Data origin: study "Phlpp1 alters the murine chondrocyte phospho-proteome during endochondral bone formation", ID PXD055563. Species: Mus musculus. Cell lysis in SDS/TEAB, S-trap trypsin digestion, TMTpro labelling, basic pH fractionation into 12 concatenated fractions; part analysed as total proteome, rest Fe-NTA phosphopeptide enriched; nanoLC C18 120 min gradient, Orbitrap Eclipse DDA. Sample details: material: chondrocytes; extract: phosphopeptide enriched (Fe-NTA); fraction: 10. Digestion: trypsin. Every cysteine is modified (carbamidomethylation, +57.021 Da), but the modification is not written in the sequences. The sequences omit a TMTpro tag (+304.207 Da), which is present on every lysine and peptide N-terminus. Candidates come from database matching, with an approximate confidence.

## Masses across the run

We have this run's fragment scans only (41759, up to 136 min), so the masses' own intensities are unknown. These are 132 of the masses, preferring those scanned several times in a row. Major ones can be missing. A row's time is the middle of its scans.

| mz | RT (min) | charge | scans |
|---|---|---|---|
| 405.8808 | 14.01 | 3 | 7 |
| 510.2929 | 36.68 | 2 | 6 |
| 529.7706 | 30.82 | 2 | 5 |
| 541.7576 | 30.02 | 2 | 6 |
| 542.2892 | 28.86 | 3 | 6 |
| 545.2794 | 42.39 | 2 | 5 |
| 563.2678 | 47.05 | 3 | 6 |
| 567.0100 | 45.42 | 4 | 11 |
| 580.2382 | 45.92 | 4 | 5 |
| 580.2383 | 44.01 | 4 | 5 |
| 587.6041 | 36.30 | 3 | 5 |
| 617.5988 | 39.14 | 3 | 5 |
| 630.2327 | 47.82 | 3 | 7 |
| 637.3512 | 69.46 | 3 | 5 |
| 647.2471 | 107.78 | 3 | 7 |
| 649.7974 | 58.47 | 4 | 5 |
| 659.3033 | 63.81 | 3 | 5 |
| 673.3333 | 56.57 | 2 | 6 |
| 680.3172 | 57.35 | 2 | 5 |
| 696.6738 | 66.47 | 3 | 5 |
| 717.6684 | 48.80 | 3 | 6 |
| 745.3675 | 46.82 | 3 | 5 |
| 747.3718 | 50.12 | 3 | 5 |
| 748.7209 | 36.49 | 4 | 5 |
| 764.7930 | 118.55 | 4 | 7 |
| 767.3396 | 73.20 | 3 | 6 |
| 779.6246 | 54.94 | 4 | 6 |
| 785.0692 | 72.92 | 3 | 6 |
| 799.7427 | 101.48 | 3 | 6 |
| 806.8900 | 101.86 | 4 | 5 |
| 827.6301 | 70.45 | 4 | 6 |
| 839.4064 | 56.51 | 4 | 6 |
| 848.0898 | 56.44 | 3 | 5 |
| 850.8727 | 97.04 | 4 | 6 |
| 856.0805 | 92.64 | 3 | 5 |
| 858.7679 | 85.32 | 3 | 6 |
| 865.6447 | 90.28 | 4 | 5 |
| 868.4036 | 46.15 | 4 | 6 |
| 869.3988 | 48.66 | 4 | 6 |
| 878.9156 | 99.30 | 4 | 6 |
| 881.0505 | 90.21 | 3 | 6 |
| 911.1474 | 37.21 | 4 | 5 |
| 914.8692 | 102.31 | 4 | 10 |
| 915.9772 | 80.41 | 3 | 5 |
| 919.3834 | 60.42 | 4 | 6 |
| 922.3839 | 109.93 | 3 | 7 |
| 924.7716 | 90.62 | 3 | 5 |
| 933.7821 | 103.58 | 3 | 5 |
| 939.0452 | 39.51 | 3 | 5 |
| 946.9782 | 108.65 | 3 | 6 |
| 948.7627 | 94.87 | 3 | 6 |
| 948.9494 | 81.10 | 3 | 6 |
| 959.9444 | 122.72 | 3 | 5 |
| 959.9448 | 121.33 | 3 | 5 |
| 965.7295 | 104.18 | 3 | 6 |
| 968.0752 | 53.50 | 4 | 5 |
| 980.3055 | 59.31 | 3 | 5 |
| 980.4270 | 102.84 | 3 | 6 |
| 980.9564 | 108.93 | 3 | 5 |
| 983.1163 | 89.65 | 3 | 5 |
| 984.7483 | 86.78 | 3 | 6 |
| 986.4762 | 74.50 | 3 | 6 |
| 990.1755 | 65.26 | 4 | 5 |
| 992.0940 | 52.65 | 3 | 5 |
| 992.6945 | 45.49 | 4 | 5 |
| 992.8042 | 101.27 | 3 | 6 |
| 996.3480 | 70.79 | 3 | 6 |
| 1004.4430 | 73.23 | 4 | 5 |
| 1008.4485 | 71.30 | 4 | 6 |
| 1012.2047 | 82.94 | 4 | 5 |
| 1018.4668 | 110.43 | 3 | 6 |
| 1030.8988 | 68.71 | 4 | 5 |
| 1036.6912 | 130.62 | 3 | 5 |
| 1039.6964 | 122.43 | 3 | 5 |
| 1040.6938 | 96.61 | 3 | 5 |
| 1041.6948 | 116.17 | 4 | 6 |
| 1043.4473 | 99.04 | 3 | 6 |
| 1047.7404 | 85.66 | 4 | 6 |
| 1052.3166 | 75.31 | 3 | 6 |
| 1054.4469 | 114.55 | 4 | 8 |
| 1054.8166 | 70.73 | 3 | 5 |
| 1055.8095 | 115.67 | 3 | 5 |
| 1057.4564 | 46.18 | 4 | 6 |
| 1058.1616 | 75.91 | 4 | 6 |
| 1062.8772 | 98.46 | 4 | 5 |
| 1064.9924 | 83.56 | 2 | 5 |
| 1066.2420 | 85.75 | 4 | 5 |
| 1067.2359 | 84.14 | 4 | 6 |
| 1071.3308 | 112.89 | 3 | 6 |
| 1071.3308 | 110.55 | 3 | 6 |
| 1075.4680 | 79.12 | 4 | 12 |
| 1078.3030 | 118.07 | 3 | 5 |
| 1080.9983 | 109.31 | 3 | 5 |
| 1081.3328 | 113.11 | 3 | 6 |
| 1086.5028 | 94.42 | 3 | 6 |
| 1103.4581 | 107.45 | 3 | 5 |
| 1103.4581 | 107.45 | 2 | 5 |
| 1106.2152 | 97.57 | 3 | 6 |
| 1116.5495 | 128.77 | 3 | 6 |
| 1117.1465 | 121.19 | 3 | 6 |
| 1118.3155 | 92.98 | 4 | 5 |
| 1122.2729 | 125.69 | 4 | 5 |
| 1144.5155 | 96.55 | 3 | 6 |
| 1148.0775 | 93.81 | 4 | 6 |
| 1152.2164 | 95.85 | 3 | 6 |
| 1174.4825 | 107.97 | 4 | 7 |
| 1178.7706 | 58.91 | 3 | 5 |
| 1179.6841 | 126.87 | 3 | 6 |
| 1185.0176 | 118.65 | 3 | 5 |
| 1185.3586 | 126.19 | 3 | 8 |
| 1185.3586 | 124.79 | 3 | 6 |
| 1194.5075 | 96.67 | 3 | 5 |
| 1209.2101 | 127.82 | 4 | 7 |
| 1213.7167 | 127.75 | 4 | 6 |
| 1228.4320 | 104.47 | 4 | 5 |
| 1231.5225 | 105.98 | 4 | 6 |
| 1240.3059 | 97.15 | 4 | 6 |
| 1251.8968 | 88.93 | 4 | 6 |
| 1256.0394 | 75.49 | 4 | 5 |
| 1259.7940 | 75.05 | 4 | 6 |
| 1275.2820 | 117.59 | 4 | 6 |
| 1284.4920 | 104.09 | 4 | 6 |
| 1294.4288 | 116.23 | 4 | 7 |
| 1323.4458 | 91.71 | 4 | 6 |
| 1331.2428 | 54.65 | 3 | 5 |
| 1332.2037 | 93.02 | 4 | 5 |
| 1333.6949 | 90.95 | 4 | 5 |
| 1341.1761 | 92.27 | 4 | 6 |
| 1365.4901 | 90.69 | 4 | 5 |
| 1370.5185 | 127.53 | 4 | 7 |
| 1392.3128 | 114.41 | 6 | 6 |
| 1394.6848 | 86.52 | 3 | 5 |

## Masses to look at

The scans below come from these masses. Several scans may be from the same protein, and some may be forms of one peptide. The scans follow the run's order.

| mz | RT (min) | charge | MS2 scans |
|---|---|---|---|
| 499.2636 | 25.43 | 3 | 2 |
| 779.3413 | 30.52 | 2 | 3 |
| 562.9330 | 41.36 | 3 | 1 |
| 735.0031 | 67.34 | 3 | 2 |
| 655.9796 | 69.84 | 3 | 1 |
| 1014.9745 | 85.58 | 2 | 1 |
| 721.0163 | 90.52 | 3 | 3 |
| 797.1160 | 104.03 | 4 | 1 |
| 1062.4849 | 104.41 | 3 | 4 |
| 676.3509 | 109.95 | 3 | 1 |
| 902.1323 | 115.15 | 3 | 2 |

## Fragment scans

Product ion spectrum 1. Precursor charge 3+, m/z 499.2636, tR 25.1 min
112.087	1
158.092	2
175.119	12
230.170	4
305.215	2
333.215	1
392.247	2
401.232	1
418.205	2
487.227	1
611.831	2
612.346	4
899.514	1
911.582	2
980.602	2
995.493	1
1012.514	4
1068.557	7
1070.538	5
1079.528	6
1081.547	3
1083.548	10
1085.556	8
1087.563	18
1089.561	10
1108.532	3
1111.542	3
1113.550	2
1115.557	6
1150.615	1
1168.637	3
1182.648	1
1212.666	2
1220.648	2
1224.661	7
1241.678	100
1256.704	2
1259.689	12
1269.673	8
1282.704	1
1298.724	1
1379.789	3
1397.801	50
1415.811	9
Labelled peaks: y1 +R = 175.119 | y3 +QD = 418.205 | b1 +S = 392.247 | b3 +SK = 911.582 | y1-NH3 = 158.092 | y4-H3PO4 = 487.227 | b4-H3PO4 = 980.602 | b6-H3PO4++ = 612.346 | Imm-R-NH3 = 112.087 | tag ion = 305.215
Matches: {"SSKS(ph)QDR": "90%"}
Source protein: Scaffold attachment factor B2 (Safb2, Q80YR5)

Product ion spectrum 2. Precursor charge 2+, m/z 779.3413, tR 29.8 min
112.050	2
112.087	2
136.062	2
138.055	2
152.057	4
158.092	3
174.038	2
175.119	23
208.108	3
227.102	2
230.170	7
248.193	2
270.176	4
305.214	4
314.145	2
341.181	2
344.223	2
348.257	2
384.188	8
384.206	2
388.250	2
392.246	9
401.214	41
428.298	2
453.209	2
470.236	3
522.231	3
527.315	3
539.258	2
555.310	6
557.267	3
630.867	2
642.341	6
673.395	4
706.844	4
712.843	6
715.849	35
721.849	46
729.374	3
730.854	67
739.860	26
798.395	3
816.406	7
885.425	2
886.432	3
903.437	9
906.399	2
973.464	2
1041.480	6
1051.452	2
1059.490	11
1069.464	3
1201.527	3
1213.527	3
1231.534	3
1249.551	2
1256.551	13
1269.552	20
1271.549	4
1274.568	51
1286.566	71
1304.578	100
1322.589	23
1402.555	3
Labelled peaks: y1 +R = 175.119 | y3 +PE = 401.214 | b1 +S = 392.246 | b2 +Y = 555.310 | b3 +S = 642.341 | b4 +S = 729.374 | b5 +S = 816.406 | b6 +S = 903.437 | y1-NH3 = 158.092 | y3-NH3 = 384.188 | y4-H3PO4 = 470.236 | y5-H3PO4 = 557.267 | b5-H2O = 798.395 | b6-H2O = 885.425 | b8-H3PO4 = 1059.490 | a2 = 527.315 | Imm-R-NH3 = 112.087 | tag ion = 305.214
Matches: {"SYSSSSSS(ph)PER": "95%"}
Source protein: Zinc finger Ran-binding domain-containing protein 2 (Zranb2, Q9R020)

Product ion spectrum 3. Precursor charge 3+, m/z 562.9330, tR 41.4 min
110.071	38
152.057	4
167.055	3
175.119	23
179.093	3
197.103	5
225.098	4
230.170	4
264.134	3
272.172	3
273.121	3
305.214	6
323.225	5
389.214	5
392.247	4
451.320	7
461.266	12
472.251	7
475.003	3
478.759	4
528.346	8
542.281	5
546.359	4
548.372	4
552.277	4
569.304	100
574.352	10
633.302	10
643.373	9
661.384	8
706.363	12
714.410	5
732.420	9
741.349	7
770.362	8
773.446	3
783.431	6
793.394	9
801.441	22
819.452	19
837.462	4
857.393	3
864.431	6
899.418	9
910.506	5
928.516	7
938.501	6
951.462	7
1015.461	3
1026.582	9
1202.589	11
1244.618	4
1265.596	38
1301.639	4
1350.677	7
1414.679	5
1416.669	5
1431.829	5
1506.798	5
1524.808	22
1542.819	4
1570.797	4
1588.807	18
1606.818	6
Labelled peaks: y1 +R = 175.119 | y3 +VD = 389.214 | y5 +PM(ox) = 633.302 | y6 +H = 770.362 | y7 +S = 857.393 | y9 +SA = 1015.461 | b1 +S = 392.247 | y2-NH3 = 273.121 | y4-CH4SO = 472.251 | y5-CH4SO = 569.304 | y6-CH4SO = 706.363 | y7-CH4SO = 793.394 | y8-CH4SO = 864.431 | y9-CH4SO = 951.462 | b2-H3PO4 = 461.266 | b3-H3PO4 = 574.352 | b4-H3PO4 = 661.384 | b4-H2O = 741.349 | b5-H3PO4 = 732.420 | b6-H3PO4 = 819.452 | b6-H2O = 899.418 | b7-H3PO4++ = 478.759 | Imm-H = 110.071 | tag ion = 305.214
Matches: {"SS(ph)LSASHPM(ox)VDR": "95%"}
Source protein: Partitioning defective 3 homolog (Pard3, Q99NH2)

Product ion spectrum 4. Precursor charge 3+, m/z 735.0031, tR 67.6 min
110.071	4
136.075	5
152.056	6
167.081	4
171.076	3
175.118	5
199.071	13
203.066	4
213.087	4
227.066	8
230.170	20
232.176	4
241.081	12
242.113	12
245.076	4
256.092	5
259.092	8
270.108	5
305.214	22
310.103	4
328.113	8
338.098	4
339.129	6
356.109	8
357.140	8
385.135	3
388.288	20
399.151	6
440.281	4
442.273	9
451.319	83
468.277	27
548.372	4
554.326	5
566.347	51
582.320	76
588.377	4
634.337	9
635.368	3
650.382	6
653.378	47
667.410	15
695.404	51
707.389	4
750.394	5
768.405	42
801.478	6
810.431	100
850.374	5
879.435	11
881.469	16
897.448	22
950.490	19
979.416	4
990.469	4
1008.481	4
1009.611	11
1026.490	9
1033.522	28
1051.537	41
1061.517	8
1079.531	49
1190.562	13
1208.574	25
Labelled peaks: y1 +K = 451.319 | y2 +N(deam) = 566.347 | b1 +Y = 468.277 | b2 +N = 582.320 | b3 +L = 695.404 | b4 +D = 810.431 | b5 +A = 881.469 | y3-H3PO4 = 635.368 | y4-H3PO4 = 750.394 | y5-H3PO4 = 879.435 | y6-H3PO4 = 1008.481 | b6-H2O = 950.490 | b7-H2O = 1079.531 | b8-H2O = 1208.574 | a1 = 440.281 | a2 = 554.326 | a3 = 667.410 | internal ED-H2O = 227.066 | internal EE-H2O = 241.081 | internal ED = 245.076 | internal EE = 259.092 | Imm-Y = 136.075 | tag ion = 305.214
Matches: {"YNLDASEEEDS(ph)N(deam)K": "35%"}
Source protein: Zinc finger Ran-binding domain-containing protein 2 (Zranb2, Q9R020), if the peptide is right

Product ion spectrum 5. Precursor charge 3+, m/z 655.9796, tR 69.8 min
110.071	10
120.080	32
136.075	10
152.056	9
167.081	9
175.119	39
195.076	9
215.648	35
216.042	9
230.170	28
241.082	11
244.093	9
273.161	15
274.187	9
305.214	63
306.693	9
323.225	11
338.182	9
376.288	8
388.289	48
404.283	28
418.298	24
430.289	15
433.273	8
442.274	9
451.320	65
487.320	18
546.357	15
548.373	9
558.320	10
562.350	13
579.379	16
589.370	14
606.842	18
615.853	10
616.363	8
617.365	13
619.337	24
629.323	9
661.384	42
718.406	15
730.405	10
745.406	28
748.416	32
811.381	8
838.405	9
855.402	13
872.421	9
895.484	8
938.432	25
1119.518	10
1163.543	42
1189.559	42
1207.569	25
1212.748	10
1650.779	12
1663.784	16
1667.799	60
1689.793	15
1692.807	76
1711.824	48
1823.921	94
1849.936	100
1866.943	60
Labelled peaks: y1 +R = 175.119 | y2 +V = 274.187 | y3 +R = 430.289 | y3++ = 215.648 | y4++ +D = 273.161 | b1 +I = 418.298 | b2 +Q = 546.357 | b3 +D = 661.384 | b4 +S = 748.416 | b5 +F = 895.484 | y7-H3PO4 = 872.421 | y10-H3PO4 = 1207.569 | b4-H2O = 730.405 | Imm-F = 120.080 | tag ion = 305.214
Matches: {"IQDSFTS(ph)EEDRVR": "80%", "IQDSFT(ph)SEEDRVR": "15%"}
Source protein: Partitioning defective 3 homolog (Pard3, Q99NH2)

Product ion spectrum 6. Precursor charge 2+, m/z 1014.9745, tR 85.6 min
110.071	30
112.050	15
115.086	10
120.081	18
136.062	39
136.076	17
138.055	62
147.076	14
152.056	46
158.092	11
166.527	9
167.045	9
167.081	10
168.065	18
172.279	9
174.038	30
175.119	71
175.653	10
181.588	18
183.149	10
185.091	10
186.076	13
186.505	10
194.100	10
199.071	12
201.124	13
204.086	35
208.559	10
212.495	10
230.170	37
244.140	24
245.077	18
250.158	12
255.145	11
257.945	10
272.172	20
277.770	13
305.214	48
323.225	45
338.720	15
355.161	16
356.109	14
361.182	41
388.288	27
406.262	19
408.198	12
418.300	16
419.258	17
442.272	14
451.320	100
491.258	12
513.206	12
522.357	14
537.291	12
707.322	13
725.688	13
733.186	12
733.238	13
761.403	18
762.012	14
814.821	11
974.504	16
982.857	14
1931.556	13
Labelled peaks: none
Matches: unassigned

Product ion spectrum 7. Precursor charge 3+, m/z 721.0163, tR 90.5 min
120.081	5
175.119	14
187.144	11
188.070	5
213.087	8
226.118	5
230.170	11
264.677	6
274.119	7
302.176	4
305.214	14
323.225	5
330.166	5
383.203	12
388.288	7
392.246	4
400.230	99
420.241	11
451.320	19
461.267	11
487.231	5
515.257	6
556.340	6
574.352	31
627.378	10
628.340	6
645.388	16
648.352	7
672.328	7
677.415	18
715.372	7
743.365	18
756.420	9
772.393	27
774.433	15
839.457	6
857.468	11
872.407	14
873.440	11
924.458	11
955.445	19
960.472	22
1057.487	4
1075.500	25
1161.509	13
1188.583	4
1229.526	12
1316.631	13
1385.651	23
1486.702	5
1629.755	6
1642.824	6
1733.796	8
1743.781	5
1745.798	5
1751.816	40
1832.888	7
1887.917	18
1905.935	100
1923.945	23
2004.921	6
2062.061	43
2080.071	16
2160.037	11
Labelled peaks: y1 +R = 175.119 | y3 +PQ = 400.230 | y4 +D = 515.257 | y5 +L = 628.340 | y6 +S = 715.372 | y7 +G = 772.393 | y8 +T = 873.440 | y9 +S = 960.472 | y10 +D = 1075.500 | y11 +L = 1188.583 | b1 +S = 392.246 | b3 +S(ph)L = 672.328 | b4 +A = 743.365 | b5 +E = 872.407 | y3-NH3 = 383.203 | y10-H2O = 1057.487 | b2-H3PO4 = 461.267 | b3-H3PO4 = 574.352 | b4-H3PO4 = 645.388 | b5-H3PO4 = 774.433 | b6-H2O = 955.445 | internal DP = 213.087 | internal PQ = 226.118 | internal TLD = 330.166 | tag ion = 305.214
Matches: {"SS(ph)LAETLDSTGSLDPQR": "98%"}
Source protein: Solute carrier family 23 member 2 (Slc23a2, Q9EPR4)

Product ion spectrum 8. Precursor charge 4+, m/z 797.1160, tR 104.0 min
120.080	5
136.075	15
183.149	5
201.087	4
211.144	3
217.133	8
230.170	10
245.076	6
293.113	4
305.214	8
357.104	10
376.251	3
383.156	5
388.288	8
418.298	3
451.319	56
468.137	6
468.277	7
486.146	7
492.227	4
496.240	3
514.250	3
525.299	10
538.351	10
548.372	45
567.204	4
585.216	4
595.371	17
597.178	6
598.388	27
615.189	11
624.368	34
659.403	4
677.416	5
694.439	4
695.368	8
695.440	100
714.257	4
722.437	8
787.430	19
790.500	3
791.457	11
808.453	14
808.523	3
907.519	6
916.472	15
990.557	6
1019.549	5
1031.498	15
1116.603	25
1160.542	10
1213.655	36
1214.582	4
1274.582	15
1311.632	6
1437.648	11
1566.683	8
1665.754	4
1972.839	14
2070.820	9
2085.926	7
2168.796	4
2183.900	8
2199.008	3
Labelled peaks: y1 +K = 451.319 | y2 +F = 598.388 | y3 +P = 695.440 | y4 +I = 808.523 | b1 +Y = 468.277 | b2 +G = 525.299 | b3 +V = 624.368 | b4 +Y = 787.430 | b5 +E = 916.472 | b6 +D = 1031.498 | b7 +E = 1160.542 | b8 +N = 1274.582 | b9 +Y = 1437.648 | b10 +E = 1566.683 | b11 +V = 1665.754 | internal IP-CO = 183.149 | internal IP = 211.144 | internal ED = 245.076 | internal YE = 293.113 | Imm-F = 120.080 | Imm-Y = 136.075 | tag ion = 305.214
Matches: {"YGVYEDENYEVGS(ph)DDEEIPFK": "99%"}
Source protein: Ring finger protein 113A1 (Rnf113a1, Q8R3P8)

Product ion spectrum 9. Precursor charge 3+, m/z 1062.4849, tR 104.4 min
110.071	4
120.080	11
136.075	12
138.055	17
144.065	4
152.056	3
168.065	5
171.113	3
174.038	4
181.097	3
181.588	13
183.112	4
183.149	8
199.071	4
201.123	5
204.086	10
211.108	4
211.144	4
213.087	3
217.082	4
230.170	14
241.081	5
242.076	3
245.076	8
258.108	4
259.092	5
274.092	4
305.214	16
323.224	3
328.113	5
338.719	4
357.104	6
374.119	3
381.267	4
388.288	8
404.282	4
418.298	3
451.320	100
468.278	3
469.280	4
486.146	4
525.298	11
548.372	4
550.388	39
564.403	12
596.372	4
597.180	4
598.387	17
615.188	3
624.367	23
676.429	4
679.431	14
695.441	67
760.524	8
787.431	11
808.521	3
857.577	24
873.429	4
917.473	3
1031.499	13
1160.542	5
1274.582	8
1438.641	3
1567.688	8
Same neutral mass as scan 8, in a different charge state and at about the same time. Recurring here: scan 8's b4, b6, b7, b8, y1, y2, y3 and y4.
Labelled peaks: y1 +K = 451.320 | y2 +F = 598.387 | y3 +P = 695.441 | y4 +I = 808.521 | b1 +Y = 468.278 | b2 +G = 525.298 | b3 +V = 624.367 | b4 +Y = 787.431 | b6 +ED = 1031.499 | b7 +E = 1160.542 | b8 +N = 1274.582 | a3 = 596.372 | internal IP-CO = 183.149 | internal IP = 211.144 | internal ED-CO = 217.082 | internal EE-H2O = 241.081 | internal ED = 245.076 | internal EE = 259.092 | internal EDE = 374.119 | Imm-F = 120.080 | Imm-Y = 136.075 | tag ion = 305.214
Matches: {"YGVYEDENYEVGS(ph)DDEEIPFK": "70%", "YGVYEDENY(ph)EVGSDDEEIPFK": "25%"}
Source protein: Ring finger protein 113A1 (Rnf113a1, Q8R3P8)

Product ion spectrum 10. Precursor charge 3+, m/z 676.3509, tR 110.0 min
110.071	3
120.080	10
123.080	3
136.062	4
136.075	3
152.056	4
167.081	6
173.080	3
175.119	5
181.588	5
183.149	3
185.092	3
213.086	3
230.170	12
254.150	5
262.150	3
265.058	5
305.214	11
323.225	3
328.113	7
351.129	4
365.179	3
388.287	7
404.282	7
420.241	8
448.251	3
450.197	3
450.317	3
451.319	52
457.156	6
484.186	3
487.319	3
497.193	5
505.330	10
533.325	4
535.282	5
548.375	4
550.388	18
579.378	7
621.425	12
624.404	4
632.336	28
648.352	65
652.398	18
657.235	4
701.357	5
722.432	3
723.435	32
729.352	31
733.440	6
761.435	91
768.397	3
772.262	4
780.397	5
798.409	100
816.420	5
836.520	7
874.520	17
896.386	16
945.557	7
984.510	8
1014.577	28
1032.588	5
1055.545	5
Labelled peaks: y1 +R = 175.119 | y2 +S = 262.150 | y4 +SV = 448.251 | y5 +S = 535.282 | y6 +P = 632.336 | y8 +PS(ph) = 896.386 | b1 +D = 420.241 | b2 +L = 533.325 | b3 +D = 648.352 | b4 +L = 761.435 | b5 +L = 874.520 | b6 +A = 945.557 | b7 +S = 1032.588 | y7-H3PO4 = 701.357 | y8-H3PO4 = 798.409 | y10-H3PO4 = 984.510 | y11-H3PO4 = 1055.545 | b7-H2O = 1014.577 | a2 = 505.330 | a4 = 733.440 | internal PS-H2O = 167.081 | internal PS = 185.092 | internal PS(ph) = 265.058 | tag ion = 305.214
Matches: {"DLDLLASVPS(ph)PSSVSR": "99%"}
Source protein: Stromal membrane-associated protein 2 (Smap2, Q7TN29)

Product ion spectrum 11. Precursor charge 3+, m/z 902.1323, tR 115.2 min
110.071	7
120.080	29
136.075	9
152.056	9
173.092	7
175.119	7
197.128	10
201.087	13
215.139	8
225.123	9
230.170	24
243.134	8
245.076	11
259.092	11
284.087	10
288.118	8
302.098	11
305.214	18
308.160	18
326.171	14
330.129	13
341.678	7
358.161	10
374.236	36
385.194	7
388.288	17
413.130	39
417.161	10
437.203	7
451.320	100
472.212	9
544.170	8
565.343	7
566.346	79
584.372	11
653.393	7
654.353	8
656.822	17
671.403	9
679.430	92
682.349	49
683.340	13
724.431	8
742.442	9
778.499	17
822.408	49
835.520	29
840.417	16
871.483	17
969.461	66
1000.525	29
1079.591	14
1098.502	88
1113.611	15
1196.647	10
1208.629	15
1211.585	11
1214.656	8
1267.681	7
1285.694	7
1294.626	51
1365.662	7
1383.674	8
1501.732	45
Labelled peaks: y1 +K = 451.320 | y2 +D = 566.346 | y3 +L = 679.430 | y4 +V = 778.499 | y5 +G = 835.520 | y7 +DE = 1079.591 | y8 +E = 1208.629 | b1 +S(ph) = 472.212 | b3 +PL = 682.349 | b5 +SA = 840.417 | b6 +E = 969.461 | b7 +E = 1098.502 | b8 +L = 1211.585 | b10 +TA = 1383.674 | b3-H3PO4 = 584.372 | b4-H3PO4 = 671.403 | b5-H3PO4 = 742.442 | b5-H2O = 822.408 | b6-H3PO4 = 871.483 | b7-H3PO4 = 1000.525 | b8-H3PO4 = 1113.611 | b9-H3PO4 = 1214.656 | b9-H2O = 1294.626 | b10-H3PO4 = 1285.694 | b10-H2O = 1365.662 | a3 = 654.353 | internal TA = 173.092 | internal LT-H2O = 197.128 | internal AE = 201.087 | internal LT = 215.139 | internal EL-H2O = 225.123 | internal EL = 243.134 | internal ED = 245.076 | internal EE = 259.092 | internal DEG-H2O = 284.087 | internal SAE = 288.118 | internal DEG = 302.098 | internal AEE = 330.129 | internal IED = 358.161 | internal SAEE = 417.161 | tag ion = 305.214
Matches: {"S(ph)PLSAEELTAIEDEGVLDK": "99%"}
Source protein: Smoothelin (Smtn, A0AAQ4VMU7)

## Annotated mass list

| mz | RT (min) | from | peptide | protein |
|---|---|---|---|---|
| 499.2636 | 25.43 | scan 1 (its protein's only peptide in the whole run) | SSKS(ph)QDR | Safb2 (rests on one peptide) |
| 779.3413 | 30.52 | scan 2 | SYSSSSSS(ph)PER | Zranb2 |
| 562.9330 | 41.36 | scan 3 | SS(ph)LSASHPM(ox)VDR | Pard3 |
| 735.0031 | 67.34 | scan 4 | YNLDASEEEDS(ph)N(deam)K (only a guess) | Zranb2, if the peptide is right |
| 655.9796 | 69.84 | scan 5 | IQDSFTS(ph)EEDRVR (site uncertain) | Pard3 |
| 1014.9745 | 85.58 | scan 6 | unlabelled | - |
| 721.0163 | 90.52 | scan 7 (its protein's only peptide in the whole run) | SS(ph)LAETLDSTGSLDPQR | Slc23a2 (rests on one peptide) |
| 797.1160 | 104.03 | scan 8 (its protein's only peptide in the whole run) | YGVYEDENYEVGS(ph)DDEEIPFK | Rnf113a1 (rests on one peptide) |
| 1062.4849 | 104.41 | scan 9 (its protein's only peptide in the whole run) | YGVYEDENYEVGS(ph)DDEEIPFK (site uncertain) | Rnf113a1 (rests on one peptide) |
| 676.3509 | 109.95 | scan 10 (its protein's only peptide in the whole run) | DLDLLASVPS(ph)PSSVSR | Smap2 (rests on one peptide) |
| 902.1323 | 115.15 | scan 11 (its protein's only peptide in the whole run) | S(ph)PLSAEELTAIEDEGVLDK | Smtn (rests on one peptide) |

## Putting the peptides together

- Scans 3 and 5: 2 peptides of Partitioning defective 3 homolog (Pard3, Q99NH2). These scans cover residues 220-231 and 1039-1051 of its 1333 residues.